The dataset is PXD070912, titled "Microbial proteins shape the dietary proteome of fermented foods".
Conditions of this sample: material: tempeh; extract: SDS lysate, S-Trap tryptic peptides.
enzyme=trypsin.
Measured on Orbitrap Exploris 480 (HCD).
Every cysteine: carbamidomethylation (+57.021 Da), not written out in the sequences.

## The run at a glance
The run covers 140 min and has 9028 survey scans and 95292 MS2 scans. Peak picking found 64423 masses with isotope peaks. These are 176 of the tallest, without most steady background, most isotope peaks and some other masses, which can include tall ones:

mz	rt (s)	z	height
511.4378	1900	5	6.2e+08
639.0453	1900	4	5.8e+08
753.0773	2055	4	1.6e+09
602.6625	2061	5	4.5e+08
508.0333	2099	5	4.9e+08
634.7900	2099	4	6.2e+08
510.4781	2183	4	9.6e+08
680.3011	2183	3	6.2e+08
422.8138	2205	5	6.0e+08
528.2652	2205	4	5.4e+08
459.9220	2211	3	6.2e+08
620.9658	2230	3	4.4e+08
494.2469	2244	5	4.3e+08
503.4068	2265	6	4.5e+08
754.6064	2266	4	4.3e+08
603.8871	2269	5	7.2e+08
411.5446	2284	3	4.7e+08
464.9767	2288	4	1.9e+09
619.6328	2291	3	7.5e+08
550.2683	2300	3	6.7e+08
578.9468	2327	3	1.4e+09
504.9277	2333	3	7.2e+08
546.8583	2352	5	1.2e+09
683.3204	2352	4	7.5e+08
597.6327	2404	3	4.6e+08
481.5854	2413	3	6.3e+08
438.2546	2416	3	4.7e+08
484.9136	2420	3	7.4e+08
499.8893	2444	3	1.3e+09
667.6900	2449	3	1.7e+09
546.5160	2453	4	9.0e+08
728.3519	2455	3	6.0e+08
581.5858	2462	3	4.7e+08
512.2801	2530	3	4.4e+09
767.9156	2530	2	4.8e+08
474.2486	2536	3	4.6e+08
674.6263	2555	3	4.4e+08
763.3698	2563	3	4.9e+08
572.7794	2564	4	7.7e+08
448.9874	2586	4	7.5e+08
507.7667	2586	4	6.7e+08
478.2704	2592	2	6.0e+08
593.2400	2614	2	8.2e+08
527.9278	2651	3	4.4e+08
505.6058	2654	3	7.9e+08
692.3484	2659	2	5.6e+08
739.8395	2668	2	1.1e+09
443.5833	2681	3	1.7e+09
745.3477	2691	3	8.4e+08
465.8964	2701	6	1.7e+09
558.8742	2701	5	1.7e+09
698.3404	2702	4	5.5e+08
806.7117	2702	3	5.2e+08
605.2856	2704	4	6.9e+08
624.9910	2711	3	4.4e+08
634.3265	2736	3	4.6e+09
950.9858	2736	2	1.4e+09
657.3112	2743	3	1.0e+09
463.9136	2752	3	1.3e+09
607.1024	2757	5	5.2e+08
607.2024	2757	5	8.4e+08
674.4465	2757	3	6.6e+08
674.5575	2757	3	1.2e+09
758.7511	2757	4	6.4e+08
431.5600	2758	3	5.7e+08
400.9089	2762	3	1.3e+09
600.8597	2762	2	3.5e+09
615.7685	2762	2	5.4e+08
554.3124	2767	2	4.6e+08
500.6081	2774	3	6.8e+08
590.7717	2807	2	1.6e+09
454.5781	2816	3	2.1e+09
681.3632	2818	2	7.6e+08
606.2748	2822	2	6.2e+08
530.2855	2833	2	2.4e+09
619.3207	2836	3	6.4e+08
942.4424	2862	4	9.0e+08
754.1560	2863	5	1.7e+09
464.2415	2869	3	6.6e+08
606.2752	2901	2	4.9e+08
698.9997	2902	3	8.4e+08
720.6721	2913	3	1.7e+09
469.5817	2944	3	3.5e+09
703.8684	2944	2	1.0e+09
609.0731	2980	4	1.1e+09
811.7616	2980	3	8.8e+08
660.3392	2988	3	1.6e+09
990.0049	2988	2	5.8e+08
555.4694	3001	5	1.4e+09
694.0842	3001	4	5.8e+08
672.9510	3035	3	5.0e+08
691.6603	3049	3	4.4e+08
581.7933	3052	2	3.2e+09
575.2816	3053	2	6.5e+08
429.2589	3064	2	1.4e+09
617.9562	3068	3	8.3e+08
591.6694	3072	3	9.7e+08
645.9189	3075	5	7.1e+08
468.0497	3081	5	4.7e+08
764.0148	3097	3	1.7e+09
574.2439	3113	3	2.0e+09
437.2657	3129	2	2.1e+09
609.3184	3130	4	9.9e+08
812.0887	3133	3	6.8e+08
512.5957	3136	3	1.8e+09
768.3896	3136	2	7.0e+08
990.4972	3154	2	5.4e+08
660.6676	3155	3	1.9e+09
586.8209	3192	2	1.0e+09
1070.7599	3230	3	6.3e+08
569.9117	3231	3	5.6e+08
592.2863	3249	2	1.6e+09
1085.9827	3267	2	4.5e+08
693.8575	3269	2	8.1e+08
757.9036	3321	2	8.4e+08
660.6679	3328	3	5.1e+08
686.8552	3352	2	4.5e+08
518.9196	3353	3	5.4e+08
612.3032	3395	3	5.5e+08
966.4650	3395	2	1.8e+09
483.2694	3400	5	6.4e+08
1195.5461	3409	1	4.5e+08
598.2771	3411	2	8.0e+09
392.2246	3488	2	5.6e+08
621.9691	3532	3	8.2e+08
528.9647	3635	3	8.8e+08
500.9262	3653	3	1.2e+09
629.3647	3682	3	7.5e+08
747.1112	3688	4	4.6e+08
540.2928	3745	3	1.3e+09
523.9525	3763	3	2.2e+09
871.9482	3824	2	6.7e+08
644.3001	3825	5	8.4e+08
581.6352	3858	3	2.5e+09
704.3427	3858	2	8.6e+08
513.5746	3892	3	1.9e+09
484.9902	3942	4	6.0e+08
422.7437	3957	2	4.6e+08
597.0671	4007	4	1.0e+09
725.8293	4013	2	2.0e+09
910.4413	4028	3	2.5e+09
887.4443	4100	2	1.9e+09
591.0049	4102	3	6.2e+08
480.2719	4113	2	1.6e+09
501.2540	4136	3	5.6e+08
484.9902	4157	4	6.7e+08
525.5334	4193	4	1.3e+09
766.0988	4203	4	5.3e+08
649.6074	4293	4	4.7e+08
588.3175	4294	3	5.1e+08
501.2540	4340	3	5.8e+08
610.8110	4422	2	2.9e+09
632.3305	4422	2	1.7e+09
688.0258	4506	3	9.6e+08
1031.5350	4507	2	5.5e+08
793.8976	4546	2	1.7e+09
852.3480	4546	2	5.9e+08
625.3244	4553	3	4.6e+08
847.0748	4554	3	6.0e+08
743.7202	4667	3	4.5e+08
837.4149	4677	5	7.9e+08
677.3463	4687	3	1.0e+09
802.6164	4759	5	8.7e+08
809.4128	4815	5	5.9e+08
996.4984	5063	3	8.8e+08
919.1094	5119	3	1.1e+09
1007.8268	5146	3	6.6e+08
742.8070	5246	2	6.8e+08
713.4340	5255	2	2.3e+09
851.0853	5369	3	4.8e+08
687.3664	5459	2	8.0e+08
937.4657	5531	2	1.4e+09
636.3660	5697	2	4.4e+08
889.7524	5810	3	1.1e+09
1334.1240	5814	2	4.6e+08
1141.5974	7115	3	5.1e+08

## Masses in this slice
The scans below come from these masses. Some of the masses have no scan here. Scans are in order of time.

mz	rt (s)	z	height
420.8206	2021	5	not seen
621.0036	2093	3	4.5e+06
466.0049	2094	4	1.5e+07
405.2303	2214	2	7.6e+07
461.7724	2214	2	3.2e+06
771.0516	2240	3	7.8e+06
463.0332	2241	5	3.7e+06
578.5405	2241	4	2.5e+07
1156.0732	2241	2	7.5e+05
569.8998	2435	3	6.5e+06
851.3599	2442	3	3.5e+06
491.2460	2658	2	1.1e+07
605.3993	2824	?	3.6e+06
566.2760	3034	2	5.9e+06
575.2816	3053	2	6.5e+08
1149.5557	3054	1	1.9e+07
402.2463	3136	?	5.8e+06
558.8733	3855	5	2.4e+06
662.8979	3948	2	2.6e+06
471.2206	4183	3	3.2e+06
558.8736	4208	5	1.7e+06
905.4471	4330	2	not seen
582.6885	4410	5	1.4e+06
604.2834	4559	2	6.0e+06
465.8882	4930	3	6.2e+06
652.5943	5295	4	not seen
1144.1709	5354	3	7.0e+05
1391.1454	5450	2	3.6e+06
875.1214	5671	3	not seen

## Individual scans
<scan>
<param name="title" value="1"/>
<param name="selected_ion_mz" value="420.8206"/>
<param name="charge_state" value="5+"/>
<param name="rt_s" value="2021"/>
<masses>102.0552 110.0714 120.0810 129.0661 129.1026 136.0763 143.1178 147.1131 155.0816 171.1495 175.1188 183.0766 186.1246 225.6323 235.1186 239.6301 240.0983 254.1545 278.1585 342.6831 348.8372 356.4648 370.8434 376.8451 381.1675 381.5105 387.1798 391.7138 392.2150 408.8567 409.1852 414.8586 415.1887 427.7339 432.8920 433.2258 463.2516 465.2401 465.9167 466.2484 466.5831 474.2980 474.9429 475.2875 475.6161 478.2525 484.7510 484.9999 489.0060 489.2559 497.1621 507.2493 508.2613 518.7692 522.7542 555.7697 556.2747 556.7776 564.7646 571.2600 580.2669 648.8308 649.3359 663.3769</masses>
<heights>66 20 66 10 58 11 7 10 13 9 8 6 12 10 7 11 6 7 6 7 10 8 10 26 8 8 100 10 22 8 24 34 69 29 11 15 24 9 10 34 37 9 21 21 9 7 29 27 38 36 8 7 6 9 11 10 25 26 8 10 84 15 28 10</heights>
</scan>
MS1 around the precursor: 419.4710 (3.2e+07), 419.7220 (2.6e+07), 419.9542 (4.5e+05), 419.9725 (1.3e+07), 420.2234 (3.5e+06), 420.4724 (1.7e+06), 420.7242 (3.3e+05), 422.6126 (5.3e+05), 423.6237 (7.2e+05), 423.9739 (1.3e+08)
Match: FGVSRKEQDQAAVESHRR (confidence 0.90)
Ion assignments: 102.0552: immonium E, 110.0714: immonium H, 120.0810: immonium F, 175.1188: y1, 278.1585: y4^2, 342.6831: y5^2, 392.2150: y6^2, 427.7339: y7^2, 432.8920: y11^3, 433.2258: y11^3 isotope, 463.2516: y8^2, 518.7692: y9-NH3^2, 648.8308: y11^2

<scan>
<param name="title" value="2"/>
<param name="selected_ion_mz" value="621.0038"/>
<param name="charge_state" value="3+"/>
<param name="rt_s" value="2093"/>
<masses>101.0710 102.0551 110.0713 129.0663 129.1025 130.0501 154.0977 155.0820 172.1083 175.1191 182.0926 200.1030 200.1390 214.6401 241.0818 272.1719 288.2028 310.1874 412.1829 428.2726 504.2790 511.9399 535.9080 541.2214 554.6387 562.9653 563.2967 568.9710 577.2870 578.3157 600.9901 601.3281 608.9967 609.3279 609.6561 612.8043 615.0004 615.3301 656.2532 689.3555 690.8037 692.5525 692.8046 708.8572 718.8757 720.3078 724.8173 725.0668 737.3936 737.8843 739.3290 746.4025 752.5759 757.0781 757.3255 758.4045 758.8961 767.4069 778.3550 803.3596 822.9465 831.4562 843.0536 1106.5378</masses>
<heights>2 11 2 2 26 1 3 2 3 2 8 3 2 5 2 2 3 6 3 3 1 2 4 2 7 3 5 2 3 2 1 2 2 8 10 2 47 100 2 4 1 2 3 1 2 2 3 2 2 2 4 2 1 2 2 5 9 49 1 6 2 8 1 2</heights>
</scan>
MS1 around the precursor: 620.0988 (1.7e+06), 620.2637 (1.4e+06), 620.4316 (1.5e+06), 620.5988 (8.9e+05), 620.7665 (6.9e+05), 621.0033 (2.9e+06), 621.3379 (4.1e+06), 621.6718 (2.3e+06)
Match: QAKPAGRPFGGPPGDRPR (confidence 0.90)
Ion assignments: 101.0710: a1, 129.0663: int. AG, 155.0820: int. GP, 172.1083: a2, 175.1191: y1, 182.0926: b2-H2O, 200.1030: b2, 200.1390: int. AK, 214.6401: y3^2, 272.1719: y2, 310.1874: b3-H2O, 428.2726: y3, 511.9399: y15^3, 554.6387: y16^3, 578.3157: y17^3, 615.0004: prec-H2O^3, 615.3301: prec-NH3^3, 708.8572: b15-NH3^2, 718.8757: y14^2, 758.4045: y15-H2O^2, 758.8961: y15-NH3^2, 767.4069: y15^2, 822.9465: y16-NH3^2, 831.4562: y16^2

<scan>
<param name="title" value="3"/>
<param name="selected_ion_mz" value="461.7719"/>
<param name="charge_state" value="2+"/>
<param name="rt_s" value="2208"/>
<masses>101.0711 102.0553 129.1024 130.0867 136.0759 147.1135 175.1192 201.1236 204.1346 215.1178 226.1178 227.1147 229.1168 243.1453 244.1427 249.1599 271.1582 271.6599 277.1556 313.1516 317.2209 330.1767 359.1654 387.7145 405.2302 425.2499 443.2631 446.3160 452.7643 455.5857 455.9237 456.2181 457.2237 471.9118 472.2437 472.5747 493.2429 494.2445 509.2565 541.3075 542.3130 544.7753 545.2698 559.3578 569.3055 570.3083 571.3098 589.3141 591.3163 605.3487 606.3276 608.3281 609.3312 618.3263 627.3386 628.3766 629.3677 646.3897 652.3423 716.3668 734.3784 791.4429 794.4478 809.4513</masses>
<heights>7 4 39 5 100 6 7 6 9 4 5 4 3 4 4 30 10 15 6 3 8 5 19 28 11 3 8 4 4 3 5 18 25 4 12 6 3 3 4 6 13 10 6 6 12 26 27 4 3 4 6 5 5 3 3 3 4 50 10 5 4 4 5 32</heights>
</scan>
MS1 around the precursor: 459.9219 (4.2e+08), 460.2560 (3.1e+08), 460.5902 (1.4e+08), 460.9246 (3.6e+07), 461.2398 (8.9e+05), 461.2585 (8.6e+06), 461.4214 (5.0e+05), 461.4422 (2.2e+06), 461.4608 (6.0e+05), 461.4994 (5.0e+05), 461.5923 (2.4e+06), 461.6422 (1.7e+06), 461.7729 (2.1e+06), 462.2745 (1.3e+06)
Match: IYSNKLGK (confidence 0.99)
Ion assignments: 129.1024: y1-H2O, 130.0867: y1-NH3, 136.0759: immonium Y, 147.1135: y1, 204.1346: y2, 243.1453: int. NK, 249.1599: a2, 277.1556: b2, 317.2209: y3, 330.1767: int. SNK, 405.2302: y7^2, 443.2631: int. SNKL, 452.7643: prec-H2O^2, 493.2429: int. YSNK, 559.3578: y5, 606.3276: b5, 628.3766: y6-H2O, 629.3677: y6-NH3, 646.3897: y6, 791.4429: y7-H2O, 809.4513: y7

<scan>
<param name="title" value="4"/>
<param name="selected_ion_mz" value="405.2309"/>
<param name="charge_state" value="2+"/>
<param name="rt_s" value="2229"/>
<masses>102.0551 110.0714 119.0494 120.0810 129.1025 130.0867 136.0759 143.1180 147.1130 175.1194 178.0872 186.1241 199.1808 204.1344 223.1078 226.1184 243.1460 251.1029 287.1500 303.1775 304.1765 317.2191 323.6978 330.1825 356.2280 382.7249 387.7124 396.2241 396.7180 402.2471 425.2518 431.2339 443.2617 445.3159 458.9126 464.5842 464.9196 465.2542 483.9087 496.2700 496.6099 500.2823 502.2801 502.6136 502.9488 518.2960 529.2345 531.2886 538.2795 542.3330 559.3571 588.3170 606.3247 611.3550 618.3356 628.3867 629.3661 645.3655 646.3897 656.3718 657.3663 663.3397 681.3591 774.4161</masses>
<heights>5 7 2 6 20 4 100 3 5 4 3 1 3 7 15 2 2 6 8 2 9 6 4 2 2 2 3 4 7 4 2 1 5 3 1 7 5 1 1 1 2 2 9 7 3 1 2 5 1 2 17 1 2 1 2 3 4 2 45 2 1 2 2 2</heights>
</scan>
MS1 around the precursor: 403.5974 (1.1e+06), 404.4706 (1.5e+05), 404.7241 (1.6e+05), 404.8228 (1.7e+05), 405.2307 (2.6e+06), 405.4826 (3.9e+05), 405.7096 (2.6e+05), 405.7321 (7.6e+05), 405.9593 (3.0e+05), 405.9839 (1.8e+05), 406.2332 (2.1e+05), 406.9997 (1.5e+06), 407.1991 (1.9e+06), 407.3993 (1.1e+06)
Compared with scan 3, this peptide measures about 113.08 Da lighter. The two peak together, so the shorter may have broken off the longer in the ion source. Shared peaks include that scan's y1, y2, y3, y5 and y6.
Match: YSNKLGK (confidence 0.99)
Ion assignments: 129.1025: y1-H2O, 130.0867: y1-NH3, 136.0759: immonium Y, 147.1130: y1, 186.1241: y2-H2O, 204.1344: y2, 223.1078: a2, 243.1460: int. NK, 251.1029: b2, 317.2191: y3, 323.6978: y6^2, 356.2280: int. NKL, 396.2241: prec-H2O^2, 396.7180: prec-NH3^2, 443.2617: int. SNKL, 445.3159: y4, 542.3330: y5-NH3, 559.3571: y5, 588.3170: b5-H2O, 606.3247: b5, 629.3661: y6-NH3, 646.3897: y6

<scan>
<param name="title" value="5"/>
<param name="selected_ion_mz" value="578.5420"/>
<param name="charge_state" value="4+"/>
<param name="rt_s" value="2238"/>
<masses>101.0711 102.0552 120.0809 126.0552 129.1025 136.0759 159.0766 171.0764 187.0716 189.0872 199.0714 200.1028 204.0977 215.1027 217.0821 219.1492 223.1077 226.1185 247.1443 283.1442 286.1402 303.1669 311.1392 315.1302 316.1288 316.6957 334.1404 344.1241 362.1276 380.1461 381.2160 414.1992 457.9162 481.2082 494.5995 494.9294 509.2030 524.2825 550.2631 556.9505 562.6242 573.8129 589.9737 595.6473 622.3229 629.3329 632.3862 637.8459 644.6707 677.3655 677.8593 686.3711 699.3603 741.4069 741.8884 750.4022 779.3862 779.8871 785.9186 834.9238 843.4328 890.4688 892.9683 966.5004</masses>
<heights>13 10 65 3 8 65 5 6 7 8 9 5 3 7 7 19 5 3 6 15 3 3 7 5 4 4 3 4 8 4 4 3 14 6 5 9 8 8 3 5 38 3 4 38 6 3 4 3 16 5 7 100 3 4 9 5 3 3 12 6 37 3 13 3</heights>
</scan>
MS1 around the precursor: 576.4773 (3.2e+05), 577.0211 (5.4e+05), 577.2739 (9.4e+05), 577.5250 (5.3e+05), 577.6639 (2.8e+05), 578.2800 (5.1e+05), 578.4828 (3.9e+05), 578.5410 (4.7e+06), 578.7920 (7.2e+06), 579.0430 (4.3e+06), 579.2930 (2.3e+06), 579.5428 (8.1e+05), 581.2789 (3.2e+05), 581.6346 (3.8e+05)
Match: ESYFVDAQPQQKEEGSKGRK (confidence 0.99)
Ion assignments: 101.0711: immonium Q, 102.0552: a1, 120.0809: immonium F, 129.1025: y1-H2O, 136.0759: immonium Y, 159.0766: int. DA-CO, 187.0716: int. DA, 189.0872: a2, 199.0714: b2-H2O, 200.1028: int. AQ, 215.1027: int. VD, 217.0821: b2, 219.1492: int. FV-CO, 226.1185: int. QP, 247.1443: int. FV, 283.1442: int. YF-CO, 286.1402: int. VDA, 311.1392: int. YF, 315.1302: int. DAQ, 316.6957: y6^2, 380.1461: b3, 381.2160: y7^2, 414.1992: int. VDAQ, 457.9162: y12^3, 509.2030: b4-H2O, 524.2825: y14^3, 562.6242: y15^3, 573.8129: y10^2, 595.6473: y16^3, 629.3329: y11-NH3^2, 632.3862: y6, 637.8459: y11^2, 644.6707: y17^3, 677.3655: y12-H2O^2, 677.8593: y12-NH3^2, 686.3711: y12^2, 741.8884: y13-NH3^2, 750.4022: y13^2, 785.9186: y14^2, 834.9238: y15-NH3^2, 843.4328: y15^2, 890.4688: y8, 892.9683: y16^2, 966.5004: y17^2

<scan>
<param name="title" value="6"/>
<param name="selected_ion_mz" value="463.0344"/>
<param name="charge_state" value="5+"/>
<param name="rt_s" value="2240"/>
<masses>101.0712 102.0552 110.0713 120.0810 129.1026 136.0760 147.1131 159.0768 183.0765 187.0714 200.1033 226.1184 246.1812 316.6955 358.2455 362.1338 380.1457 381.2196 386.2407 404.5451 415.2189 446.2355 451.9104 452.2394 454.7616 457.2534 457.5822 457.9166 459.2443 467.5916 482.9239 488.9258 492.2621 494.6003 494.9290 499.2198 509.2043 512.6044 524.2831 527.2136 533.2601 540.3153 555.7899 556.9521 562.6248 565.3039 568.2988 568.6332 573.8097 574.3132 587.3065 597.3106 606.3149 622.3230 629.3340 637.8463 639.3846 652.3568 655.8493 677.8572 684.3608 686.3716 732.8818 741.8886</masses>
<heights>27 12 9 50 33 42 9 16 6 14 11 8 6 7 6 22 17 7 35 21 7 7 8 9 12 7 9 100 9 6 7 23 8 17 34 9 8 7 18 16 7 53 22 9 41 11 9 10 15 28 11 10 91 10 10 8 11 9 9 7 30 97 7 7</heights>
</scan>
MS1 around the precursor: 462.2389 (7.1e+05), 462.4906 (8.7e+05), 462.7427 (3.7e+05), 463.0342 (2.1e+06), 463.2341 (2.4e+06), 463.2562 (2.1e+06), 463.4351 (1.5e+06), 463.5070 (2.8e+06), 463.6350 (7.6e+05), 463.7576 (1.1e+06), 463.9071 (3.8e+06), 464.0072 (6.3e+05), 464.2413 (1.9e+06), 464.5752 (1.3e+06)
Same neutral mass as scan 5, in a different charge state and at about the same time. Recurring here: that scan's y6^2, y7^2, y10^2, y11^2, y12^2, y12^3, y14^3 and y15^3.
Match: ESYFVDAQPQQKEEGSKGRK (confidence 0.99)
Ion assignments: 101.0712: immonium Q, 102.0552: a1, 120.0810: immonium F, 129.1026: y1-H2O, 136.0760: immonium Y, 147.1131: y1, 159.0768: int. DA-CO, 187.0714: int. DA, 200.1033: int. AQ, 226.1184: int. QP, 316.6955: y6^2, 362.1338: b3-H2O, 380.1457: b3, 381.2196: y7^2, 457.9166: y12^3, 499.2198: a4, 509.2043: b4-H2O, 524.2831: y14^3, 527.2136: b4, 562.6248: y15^3, 565.3039: y10-NH3^2, 573.8097: y10^2, 629.3340: y11-NH3^2, 637.8463: y11^2, 677.8572: y12-NH3^2, 686.3716: y12^2, 741.8886: y13-NH3^2

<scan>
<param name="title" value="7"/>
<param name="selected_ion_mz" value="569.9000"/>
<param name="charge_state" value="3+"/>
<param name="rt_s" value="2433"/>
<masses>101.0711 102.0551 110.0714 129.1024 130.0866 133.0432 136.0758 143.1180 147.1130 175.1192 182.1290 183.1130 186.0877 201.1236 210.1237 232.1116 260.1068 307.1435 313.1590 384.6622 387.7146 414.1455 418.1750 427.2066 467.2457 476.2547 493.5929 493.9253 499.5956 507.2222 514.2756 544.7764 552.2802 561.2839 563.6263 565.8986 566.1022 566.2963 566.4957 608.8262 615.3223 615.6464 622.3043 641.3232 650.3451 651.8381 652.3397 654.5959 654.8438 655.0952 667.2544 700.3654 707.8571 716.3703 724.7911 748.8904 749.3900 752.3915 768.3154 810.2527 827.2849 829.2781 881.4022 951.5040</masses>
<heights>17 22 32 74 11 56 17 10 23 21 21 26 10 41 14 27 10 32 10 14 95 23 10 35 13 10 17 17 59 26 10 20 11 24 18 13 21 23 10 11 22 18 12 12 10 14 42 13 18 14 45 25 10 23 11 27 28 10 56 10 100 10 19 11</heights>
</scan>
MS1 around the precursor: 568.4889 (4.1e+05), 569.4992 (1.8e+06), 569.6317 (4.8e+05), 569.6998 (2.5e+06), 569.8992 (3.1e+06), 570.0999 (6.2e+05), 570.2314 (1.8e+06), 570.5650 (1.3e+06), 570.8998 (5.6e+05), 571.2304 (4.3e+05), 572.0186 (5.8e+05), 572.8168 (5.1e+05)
Match: CVKYCGICCAECK (confidence 0.99)
Ion assignments: 102.0551: immonium E, 129.1024: y1-H2O, 130.0866: y1-NH3, 133.0432: a1, 136.0758: immonium Y, 147.1130: y1, 232.1116: a2, 260.1068: b2, 307.1435: y2, 384.6622: b6^2, 414.1455: y6^2, 418.1750: y3-H2O, 507.2222: y4, 667.2544: y5, 724.7911: y11^2, 768.3154: b6, 810.2527: y6-NH3, 827.2849: y6, 881.4022: b7

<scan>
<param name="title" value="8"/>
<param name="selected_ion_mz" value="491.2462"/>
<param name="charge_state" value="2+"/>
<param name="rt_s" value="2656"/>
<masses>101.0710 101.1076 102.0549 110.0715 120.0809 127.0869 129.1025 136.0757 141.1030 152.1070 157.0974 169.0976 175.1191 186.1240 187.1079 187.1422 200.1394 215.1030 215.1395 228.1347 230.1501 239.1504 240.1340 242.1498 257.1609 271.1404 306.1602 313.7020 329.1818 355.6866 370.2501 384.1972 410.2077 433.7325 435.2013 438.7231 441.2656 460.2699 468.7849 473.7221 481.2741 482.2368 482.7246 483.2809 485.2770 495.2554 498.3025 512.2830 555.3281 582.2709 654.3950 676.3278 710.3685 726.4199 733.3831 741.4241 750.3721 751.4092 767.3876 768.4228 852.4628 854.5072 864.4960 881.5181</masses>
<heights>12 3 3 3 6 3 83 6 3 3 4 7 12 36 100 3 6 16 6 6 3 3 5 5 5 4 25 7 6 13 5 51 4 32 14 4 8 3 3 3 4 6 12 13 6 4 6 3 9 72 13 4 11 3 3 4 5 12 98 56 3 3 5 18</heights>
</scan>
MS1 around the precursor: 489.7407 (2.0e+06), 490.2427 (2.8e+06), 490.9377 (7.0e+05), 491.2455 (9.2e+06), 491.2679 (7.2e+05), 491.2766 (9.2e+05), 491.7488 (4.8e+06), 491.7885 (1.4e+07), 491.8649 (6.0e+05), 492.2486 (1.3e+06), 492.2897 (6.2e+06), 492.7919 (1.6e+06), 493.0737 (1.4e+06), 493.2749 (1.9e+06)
Match: DVGKFEMR (confidence 0.99)
Ion assignments: 101.1076: immonium K, 102.0549: immonium E, 120.0809: immonium F, 129.1025: int. VG-CO, 157.0974: int. VG, 175.1191: y1, 186.1240: int. GK, 187.1079: a2, 215.1030: b2, 306.1602: y2, 355.6866: y5^2, 384.1972: y6^2, 433.7325: y7^2, 435.2013: y3, 482.2368: prec-H2O^2, 582.2709: y4, 676.3278: b6, 710.3685: y5, 767.3876: y6

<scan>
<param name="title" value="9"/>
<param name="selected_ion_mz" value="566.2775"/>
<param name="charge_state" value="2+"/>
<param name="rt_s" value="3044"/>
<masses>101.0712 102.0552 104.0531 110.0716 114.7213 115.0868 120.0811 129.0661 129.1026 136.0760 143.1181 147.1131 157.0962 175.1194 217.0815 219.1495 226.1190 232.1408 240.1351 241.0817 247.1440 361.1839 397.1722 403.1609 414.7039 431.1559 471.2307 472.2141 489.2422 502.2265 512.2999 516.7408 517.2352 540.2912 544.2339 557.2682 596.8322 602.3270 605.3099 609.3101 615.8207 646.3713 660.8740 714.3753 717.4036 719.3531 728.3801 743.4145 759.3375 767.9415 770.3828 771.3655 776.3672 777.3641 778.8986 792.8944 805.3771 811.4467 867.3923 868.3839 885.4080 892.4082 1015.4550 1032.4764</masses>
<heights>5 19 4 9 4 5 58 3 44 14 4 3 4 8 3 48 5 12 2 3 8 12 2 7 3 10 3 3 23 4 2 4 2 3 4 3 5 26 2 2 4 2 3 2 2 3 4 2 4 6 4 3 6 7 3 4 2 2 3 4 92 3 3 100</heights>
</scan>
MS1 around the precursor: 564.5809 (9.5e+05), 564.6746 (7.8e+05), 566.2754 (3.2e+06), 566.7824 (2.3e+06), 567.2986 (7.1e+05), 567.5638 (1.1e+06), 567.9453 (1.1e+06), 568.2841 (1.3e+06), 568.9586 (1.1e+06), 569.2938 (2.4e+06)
Match: VFDGE[Dehydrated]LQEGR (confidence 0.45) or VFD[Dehydrated]GELQEGR (confidence 0.40)
The fragments leave the site open.
Ion assignments (best match): 101.0712: immonium Q, 102.0552: immonium E, 120.0811: immonium F, 175.1194: y1, 219.1495: a2, 232.1408: y2, 247.1440: b2, 361.1839: y3, 397.1722: int. DGE[Dehydrated]L, 431.1559: int. FDGE[Dehydrated], 471.2307: y4-H2O, 472.2141: y4-NH3, 489.2422: y4, 516.7408: y9^2, 557.2682: prec-H2O^2, 602.3270: y5, 770.3828: y7, 771.3655: b7, 867.3923: y8-H2O, 868.3839: y8-NH3, 885.4080: y8, 1015.4550: y9-NH3, 1032.4764: y9

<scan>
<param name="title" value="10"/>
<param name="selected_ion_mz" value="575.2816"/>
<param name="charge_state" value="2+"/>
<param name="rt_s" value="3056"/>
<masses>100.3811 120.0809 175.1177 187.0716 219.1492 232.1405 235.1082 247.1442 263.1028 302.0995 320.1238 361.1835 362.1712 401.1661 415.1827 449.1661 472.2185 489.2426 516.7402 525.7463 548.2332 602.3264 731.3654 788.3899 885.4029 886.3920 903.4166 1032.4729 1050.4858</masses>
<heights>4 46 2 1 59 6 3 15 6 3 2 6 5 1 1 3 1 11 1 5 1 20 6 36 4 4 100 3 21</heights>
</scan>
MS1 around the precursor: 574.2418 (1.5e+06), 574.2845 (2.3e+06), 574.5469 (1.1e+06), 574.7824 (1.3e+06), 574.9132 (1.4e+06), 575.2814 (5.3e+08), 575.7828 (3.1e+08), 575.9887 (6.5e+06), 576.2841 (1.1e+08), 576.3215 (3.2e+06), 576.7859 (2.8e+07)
Match: VFDGELQEGR (confidence 0.99)
Ion assignments: 120.0809: immonium F, 175.1177: y1, 187.0716: int. GE, 219.1492: a2, 232.1405: y2, 235.1082: int. FD-CO, 247.1442: b2, 263.1028: int. FD, 302.0995: int. DGE, 320.1238: int. FDG, 361.1835: y3, 362.1712: b3, 415.1827: int. DGEL, 449.1661: int. FDGE, 472.2185: y4-NH3, 489.2426: y4, 516.7402: y9-H2O^2, 525.7463: y9^2, 548.2332: b5, 602.3264: y5, 731.3654: y6, 788.3899: y7, 885.4029: y8-H2O, 886.3920: y8-NH3, 903.4166: y8, 1032.4729: y9-H2O, 1050.4858: y9

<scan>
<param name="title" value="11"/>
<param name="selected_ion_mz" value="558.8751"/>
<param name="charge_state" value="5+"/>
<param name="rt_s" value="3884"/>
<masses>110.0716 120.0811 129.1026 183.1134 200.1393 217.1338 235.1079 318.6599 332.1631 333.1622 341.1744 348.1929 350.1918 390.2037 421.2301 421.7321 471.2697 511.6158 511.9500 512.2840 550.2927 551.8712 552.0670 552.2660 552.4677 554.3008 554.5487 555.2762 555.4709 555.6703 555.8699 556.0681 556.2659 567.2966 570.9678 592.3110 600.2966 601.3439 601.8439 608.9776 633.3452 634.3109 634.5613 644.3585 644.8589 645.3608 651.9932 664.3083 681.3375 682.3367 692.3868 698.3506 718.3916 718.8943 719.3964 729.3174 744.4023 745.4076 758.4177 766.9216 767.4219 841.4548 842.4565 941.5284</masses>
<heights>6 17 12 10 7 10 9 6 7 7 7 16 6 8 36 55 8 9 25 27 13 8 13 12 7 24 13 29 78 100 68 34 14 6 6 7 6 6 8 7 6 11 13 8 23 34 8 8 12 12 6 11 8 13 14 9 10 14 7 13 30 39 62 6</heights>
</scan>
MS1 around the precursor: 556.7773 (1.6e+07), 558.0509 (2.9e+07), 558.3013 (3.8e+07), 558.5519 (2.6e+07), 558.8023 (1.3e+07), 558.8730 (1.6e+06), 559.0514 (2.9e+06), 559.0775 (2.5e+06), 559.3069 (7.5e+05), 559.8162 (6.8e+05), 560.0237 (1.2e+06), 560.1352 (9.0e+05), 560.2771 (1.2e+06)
Match: unassigned

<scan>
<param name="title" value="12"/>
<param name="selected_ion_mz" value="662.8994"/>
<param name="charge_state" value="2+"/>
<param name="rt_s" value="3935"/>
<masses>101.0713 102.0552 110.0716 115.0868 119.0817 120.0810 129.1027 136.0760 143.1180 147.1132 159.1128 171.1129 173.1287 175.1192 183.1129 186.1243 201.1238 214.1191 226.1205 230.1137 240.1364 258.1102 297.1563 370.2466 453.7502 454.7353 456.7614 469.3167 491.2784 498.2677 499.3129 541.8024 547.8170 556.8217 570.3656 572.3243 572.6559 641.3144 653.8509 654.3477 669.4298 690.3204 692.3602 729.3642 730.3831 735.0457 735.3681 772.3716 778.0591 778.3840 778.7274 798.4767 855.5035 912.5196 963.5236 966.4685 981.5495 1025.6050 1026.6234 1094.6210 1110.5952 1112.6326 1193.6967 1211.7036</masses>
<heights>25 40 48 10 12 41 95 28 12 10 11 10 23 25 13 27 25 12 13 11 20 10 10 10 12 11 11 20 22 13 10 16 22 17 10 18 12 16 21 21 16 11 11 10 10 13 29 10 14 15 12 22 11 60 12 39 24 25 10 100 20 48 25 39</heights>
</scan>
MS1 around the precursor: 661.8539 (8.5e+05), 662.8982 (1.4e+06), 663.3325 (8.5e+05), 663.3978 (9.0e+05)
Match: no reliable match

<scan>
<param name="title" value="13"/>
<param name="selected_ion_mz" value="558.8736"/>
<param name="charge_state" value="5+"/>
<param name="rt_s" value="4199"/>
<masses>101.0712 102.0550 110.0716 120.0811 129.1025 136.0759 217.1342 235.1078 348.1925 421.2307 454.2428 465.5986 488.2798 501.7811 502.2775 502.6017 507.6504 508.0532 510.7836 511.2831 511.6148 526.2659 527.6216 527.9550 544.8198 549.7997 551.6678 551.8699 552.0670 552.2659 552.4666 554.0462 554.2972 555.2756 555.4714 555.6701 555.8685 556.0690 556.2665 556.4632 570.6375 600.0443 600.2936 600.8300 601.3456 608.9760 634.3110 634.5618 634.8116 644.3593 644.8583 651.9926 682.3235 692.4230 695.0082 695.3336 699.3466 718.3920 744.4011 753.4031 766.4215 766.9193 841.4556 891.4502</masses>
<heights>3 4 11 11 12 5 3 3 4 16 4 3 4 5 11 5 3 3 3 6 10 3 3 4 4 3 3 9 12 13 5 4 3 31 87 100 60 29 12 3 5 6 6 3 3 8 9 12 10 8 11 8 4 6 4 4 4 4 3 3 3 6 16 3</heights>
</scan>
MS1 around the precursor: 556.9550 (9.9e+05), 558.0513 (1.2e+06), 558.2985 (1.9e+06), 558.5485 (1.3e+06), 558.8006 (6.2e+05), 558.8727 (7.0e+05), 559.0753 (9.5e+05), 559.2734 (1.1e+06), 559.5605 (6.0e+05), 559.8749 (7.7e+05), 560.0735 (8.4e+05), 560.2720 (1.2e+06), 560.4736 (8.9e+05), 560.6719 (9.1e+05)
Match: no confident match

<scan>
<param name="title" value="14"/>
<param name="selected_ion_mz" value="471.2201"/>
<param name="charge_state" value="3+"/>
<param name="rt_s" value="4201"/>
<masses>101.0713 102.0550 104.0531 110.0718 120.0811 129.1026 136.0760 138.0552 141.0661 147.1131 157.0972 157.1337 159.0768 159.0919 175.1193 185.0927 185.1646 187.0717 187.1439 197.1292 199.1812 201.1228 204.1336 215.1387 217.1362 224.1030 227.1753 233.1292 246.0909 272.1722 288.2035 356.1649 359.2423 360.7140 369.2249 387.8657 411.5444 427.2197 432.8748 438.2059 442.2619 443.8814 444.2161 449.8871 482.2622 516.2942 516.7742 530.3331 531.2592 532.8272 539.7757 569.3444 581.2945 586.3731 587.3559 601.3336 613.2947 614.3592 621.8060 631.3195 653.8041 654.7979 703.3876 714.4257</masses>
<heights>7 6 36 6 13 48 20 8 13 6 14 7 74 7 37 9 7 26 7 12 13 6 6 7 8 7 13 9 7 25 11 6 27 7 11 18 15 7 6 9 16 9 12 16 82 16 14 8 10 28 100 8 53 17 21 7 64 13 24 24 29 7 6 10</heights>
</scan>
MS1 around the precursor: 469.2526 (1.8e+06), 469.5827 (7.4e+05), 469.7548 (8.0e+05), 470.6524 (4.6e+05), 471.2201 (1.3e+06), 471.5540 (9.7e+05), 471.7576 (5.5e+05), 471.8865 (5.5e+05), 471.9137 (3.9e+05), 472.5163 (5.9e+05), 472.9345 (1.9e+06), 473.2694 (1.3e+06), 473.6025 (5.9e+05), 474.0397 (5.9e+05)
Match: DAM[Oxidation]DGWFRLER (confidence 0.99)
Ion assignments: 102.0550: immonium E, 104.0531: immonium M, 120.0811: immonium F, 159.0768: a2, 159.0919: immonium W, 175.1193: y1, 187.0717: b2, 360.7140: y5^2, 432.8748: y10^3, 449.8871: prec-CH4SO^3, 482.2622: y7^2, 531.2592: y8-NH3^2, 539.7757: y8^2, 581.2945: y9-CH4SO^2, 613.2947: y9^2, 703.3876: y5-NH3

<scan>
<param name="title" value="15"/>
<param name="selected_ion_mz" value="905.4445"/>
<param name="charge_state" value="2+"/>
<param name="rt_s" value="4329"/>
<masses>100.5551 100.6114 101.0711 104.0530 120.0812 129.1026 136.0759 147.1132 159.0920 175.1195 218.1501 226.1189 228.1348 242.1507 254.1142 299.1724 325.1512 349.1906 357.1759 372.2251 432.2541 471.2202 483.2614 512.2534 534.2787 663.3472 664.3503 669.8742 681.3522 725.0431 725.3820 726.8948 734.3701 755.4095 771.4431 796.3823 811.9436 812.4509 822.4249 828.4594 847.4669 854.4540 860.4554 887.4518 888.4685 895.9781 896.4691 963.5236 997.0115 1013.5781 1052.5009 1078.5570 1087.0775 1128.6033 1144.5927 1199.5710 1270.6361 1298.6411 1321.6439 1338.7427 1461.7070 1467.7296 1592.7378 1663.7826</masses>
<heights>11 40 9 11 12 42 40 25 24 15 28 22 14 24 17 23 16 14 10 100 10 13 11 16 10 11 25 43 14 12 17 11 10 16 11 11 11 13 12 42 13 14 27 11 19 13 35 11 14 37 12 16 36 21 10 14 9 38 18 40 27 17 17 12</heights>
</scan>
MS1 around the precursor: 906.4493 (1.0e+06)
Match: [Acetyl]-AASAPTPREEFVYMAK (confidence 0.90)
Ion assignments: 104.0530: immonium M, 120.0812: immonium F, 129.1026: y1-H2O, 136.0759: immonium Y, 147.1132: y1, 218.1501: y2, 254.1142: b3-H2O, 325.1512: b4-H2O, 349.1906: y3, 357.1759: int. SAPT, 512.2534: y4, 734.3701: y12^2, 1052.5009: b10, 1199.5710: b11, 1270.6361: a12, 1298.6411: b12, 1461.7070: b13, 1467.7296: y12, 1592.7378: b14, 1663.7826: b15

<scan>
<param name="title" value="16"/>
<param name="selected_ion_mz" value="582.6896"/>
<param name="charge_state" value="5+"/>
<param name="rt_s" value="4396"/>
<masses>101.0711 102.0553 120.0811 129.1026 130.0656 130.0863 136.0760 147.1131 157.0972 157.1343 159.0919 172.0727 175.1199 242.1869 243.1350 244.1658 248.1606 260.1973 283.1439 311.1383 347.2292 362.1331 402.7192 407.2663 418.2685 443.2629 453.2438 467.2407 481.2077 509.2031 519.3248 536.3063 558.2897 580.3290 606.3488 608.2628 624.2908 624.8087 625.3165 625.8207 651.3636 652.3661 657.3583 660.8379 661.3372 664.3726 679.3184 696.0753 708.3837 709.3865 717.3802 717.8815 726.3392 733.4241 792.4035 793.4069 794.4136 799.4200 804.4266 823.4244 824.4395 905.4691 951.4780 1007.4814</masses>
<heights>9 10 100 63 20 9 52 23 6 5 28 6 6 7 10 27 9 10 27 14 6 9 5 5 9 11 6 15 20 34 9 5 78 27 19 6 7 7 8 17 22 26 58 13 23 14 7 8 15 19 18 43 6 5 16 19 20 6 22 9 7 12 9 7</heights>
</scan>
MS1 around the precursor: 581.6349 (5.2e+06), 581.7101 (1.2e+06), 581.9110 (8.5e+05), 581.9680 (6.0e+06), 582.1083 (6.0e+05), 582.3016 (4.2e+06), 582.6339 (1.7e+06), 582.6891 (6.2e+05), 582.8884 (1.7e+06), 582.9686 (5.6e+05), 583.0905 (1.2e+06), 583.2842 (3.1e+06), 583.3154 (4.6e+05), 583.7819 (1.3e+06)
Match: LKTYNIFDHDPDFKNPN[Deamidated]GWSTAVTK (confidence 0.40) or LKTYNIFDHDPDFKN[Deamidated]PNGWSTAVTK (confidence 0.10)
The fragments leave the site open.
Ion assignments (best match): 120.0811: immonium F, 129.1026: y1-H2O, 130.0863: y1-NH3, 136.0760: immonium Y, 147.1131: y1, 159.0919: immonium W, 242.1869: b2, 248.1606: y2, 347.2292: y3, 418.2685: y4, 606.3488: y6, 726.3392: y19^3, 733.4241: b6

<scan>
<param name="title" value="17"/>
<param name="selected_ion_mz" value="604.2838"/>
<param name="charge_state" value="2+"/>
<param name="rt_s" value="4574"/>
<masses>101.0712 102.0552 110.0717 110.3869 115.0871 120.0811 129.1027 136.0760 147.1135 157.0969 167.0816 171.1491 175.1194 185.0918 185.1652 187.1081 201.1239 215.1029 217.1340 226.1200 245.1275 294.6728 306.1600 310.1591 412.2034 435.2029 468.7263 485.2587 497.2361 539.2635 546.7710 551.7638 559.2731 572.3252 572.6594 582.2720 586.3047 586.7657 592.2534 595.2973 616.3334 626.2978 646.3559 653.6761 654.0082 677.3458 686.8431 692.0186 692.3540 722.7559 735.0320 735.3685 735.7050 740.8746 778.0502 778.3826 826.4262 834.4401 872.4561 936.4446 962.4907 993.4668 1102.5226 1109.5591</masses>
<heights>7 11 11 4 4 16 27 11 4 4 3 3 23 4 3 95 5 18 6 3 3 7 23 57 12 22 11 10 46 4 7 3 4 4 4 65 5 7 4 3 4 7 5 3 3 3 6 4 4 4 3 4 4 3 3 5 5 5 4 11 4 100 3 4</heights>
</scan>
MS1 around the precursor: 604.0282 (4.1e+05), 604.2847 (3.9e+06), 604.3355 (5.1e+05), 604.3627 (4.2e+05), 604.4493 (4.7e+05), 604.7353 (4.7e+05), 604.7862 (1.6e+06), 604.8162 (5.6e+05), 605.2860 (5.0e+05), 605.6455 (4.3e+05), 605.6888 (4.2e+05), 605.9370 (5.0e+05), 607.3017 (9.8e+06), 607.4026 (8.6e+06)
Relative to scan 8, this peptide measures about 226.08 Da heavier. Shared peaks include that scan's b2, y1, y2, y3 and y4. Shifted by that mass, divided by the ion's charge: that scan's y5 to 936.4446, y5^2 to 468.7263, y6 to 993.4668, y6^2 to 497.2361, y7^2 to 546.7710.
Match: DVGK[Biotin]FEMR (confidence 0.90)
Ion assignments: 102.0552: immonium E, 120.0811: immonium F, 129.1027: int. VG-CO, 157.0969: int. VG, 175.1194: y1, 187.1081: a2, 215.1029: b2, 306.1600: y2, 412.2034: int. GK[Biotin], 435.2029: y3, 468.7263: y5^2, 497.2361: y6^2, 546.7710: y7^2, 559.2731: int. GK[Biotin]F, 582.2720: y4, 626.2978: b4, 936.4446: y5, 993.4668: y6

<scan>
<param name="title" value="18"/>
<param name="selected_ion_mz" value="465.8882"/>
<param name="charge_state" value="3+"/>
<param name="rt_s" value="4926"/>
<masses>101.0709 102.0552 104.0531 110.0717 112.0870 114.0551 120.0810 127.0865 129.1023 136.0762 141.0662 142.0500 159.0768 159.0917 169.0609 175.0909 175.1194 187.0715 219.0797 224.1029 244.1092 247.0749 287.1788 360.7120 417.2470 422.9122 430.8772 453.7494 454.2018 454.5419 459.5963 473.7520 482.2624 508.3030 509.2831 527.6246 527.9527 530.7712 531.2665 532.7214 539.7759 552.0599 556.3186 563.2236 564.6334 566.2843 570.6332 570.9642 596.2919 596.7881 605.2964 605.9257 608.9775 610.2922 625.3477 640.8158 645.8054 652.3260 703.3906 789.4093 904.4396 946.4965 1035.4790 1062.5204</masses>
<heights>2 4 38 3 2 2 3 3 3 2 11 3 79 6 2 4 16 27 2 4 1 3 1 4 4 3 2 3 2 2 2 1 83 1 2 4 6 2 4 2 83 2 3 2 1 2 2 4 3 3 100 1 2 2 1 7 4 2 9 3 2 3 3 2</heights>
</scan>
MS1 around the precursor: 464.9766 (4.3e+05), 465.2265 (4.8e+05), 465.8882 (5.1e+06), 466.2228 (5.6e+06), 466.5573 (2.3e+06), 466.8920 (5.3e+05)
Compared with scan 14, the neutral mass is about 16.00 Da lighter. Shared peaks include scan 14's b2, y1, y5^2, y7^2 and y8^2. Shifted by that mass, divided by the ion's charge: scan 14's y9^2 to 605.2964.
Match: DAMDGWFRLER (confidence 0.99)
Ion assignments: 102.0552: immonium E, 104.0531: immonium M, 112.0870: immonium R-NH3, 120.0810: immonium F, 159.0768: a2, 159.0917: immonium W, 169.0609: b2-H2O, 175.1194: y1, 187.0715: b2, 219.0797: int. MD-CO, 244.1092: int. GW, 247.0749: int. MD, 287.1788: y4^2, 360.7120: y5^2, 417.2470: y3, 453.7494: y6^2, 473.7520: y7-NH3^2, 482.2624: y7^2, 530.7712: y8-H2O^2, 531.2665: y8-NH3^2, 539.7759: y8^2, 556.3186: y4-NH3, 596.2919: y9-H2O^2, 596.7881: y9-NH3^2, 605.2964: y9^2, 640.8158: y10^2, 703.3906: y5-NH3, 946.4965: y7-NH3

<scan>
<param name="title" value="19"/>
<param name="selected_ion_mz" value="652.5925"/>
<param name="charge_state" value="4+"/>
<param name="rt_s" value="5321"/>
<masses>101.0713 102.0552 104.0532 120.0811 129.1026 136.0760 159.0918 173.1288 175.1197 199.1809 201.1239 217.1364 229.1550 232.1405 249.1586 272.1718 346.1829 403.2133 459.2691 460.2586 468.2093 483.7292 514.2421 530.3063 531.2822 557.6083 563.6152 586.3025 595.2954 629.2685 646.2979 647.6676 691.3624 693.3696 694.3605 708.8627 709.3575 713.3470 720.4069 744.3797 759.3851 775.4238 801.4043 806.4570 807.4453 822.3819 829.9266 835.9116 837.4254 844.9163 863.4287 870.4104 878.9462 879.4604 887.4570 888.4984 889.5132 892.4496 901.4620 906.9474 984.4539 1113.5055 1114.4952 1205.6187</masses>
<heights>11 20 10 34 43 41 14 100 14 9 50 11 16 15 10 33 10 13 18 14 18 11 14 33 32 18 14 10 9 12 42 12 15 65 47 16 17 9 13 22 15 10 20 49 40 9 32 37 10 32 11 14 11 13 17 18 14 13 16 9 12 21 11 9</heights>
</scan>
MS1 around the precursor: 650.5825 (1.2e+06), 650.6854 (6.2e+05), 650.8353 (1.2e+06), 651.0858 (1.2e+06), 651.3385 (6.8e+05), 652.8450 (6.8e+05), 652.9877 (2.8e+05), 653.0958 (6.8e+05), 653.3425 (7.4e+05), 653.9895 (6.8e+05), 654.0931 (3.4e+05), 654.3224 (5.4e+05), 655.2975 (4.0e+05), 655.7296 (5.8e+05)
Match: KNAMFVPHYTLNANSIIYALNGR (confidence 0.99)
Ion assignments: 104.0532: immonium M, 120.0811: immonium F, 136.0760: immonium Y, 175.1197: y1, 232.1405: y2, 346.1829: y3, 459.2691: y4, 530.3063: y5, 563.6152: b15^3, 595.2954: b10^2, 691.3624: b6, 693.3696: y6, 708.8627: b12^2, 744.3797: b13^2, 801.4043: b14^2, 806.4570: y7, 835.9116: b15-H2O^2, 844.9163: b15^2, 892.4496: b16-H2O^2, 901.4620: b16^2

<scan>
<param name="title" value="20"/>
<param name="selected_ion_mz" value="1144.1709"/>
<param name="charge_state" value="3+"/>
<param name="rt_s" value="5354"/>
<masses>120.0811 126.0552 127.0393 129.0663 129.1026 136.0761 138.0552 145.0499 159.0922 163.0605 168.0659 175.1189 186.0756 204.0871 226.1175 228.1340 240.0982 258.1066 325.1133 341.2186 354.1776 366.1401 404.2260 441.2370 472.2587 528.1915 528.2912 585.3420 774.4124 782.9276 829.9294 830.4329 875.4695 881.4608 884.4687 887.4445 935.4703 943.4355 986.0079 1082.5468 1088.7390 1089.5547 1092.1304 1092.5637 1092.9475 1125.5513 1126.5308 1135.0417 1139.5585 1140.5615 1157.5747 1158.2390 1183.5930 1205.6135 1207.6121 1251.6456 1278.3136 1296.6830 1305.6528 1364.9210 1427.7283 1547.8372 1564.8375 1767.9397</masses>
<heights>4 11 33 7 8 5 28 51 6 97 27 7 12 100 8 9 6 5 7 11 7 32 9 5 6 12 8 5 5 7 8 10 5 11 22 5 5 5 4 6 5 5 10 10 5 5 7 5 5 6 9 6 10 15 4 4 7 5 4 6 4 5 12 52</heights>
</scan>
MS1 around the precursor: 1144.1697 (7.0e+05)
Match: LNLMLTFTN[Glycan:HexNAc2Hex9]ITQR selected as M+1 (confidence 0.90)
Ion assignments: 120.0811: immonium F, 138.0552: ox HexNAc fragment, 168.0659: ox HexNAc-2H2O, 175.1189: y1, 186.0756: ox HexNAc-H2O, 204.0871: ox HexNAc, 228.1340: b2, 341.2186: b3, 366.1401: ox HexHexNAc, 404.2260: y3, 472.2587: b4, 528.1915: ox Hex2HexNAc, 585.3420: b5, 782.9276: Y0^2, 884.4687: Y1^2, 986.0079: Y2^2, 1207.6121: y10-NH3, 1564.8375: Y0, 1767.9397: Y1

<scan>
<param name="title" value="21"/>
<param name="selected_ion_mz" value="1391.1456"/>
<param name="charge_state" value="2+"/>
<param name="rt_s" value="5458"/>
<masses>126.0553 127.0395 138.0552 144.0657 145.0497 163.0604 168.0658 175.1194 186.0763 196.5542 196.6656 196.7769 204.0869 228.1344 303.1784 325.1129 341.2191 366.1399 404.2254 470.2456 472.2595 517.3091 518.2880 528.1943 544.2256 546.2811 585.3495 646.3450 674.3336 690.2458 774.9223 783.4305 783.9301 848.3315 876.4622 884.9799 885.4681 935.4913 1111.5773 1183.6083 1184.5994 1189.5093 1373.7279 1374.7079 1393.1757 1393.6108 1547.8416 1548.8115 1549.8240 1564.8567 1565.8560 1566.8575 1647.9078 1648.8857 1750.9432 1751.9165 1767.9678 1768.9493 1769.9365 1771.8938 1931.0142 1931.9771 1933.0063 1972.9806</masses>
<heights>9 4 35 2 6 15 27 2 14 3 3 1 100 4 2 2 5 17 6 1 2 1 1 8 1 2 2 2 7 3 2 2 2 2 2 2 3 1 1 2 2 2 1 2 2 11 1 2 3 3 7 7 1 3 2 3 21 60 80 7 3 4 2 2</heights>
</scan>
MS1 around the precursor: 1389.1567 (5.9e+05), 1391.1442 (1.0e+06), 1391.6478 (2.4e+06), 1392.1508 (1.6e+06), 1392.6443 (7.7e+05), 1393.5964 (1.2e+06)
Match: unidentified

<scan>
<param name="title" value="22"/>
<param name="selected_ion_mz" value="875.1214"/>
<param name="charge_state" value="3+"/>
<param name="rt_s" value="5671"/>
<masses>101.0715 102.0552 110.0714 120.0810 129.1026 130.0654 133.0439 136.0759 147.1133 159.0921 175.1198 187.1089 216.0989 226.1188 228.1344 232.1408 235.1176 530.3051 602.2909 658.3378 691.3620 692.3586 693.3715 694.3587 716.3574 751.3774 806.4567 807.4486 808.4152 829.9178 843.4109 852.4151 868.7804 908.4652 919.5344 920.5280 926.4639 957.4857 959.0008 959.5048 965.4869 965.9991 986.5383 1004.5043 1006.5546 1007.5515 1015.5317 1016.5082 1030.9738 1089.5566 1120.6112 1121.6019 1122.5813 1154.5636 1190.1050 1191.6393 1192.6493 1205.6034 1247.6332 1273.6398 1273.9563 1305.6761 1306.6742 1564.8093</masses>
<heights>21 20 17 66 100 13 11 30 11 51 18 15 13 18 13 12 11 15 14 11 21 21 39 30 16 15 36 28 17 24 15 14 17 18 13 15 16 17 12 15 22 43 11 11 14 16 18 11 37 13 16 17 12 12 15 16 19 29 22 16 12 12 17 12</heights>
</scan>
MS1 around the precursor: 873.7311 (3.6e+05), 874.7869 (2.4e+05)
Compared with scan 19, the neutral mass is about 16.00 Da heavier. The peaks in common include scan 19's y1, y2, y5, y6 and y7.
Match: KNAM[Oxidation]FVPHYTLNANSIIYALNGR (confidence 0.99)
Ion assignments: 110.0714: immonium H, 120.0810: immonium F, 136.0759: immonium Y, 175.1198: y1, 226.1188: b2-NH3, 232.1408: y2, 530.3051: y5, 693.3715: y6, 806.4567: y7, 919.5344: y8, 957.4857: b17-NH3^2, 959.0008: y17^2, 959.5048: y17^2 isotope, 965.9991: b17^2, 1006.5546: y9, 1007.5515: y9 isotope, 1120.6112: y10, 1191.6393: y11, 1192.6493: y11 isotope, 1305.6761: y12, 1306.6742: y12 isotope

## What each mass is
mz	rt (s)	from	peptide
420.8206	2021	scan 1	FGVSRKEQDQAAVESHRR
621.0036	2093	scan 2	QAKPAGRPFGGPPGDRPR
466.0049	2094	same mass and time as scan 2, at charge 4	QAKPAGRPFGGPPGDRPR
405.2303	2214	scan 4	YSNKLGK
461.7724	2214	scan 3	IYSNKLGK
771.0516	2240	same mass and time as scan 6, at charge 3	ESYFVDAQPQQKEEGSKGRK
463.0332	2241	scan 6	ESYFVDAQPQQKEEGSKGRK
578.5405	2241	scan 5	ESYFVDAQPQQKEEGSKGRK
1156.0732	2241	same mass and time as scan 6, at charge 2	ESYFVDAQPQQKEEGSKGRK
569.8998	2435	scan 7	CVKYCGICCAECK
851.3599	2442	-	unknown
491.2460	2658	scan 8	DVGKFEMR
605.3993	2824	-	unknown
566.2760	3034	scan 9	VFDGE[Dehydrated]LQEGR (site uncertain)
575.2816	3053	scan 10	VFDGELQEGR
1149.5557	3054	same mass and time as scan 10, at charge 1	VFDGELQEGR
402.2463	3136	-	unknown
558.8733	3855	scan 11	unknown
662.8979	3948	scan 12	unknown
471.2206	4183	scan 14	DAM[Oxidation]DGWFRLER
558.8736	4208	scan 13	unknown
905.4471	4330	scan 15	[Acetyl]-AASAPTPREEFVYMAK
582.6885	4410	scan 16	LKTYNIFDHDPDFKNPN[Deamidated]GWSTAVTK (only a guess)
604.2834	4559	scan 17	DVGK[Biotin]FEMR
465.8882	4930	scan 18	DAMDGWFRLER
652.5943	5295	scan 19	KNAMFVPHYTLNANSIIYALNGR
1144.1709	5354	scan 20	LNLMLTFTN[Glycan:HexNAc2Hex9]ITQR selected as M+1
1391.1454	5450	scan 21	unknown
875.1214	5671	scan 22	KNAM[Oxidation]FVPHYTLNANSIIYALNGR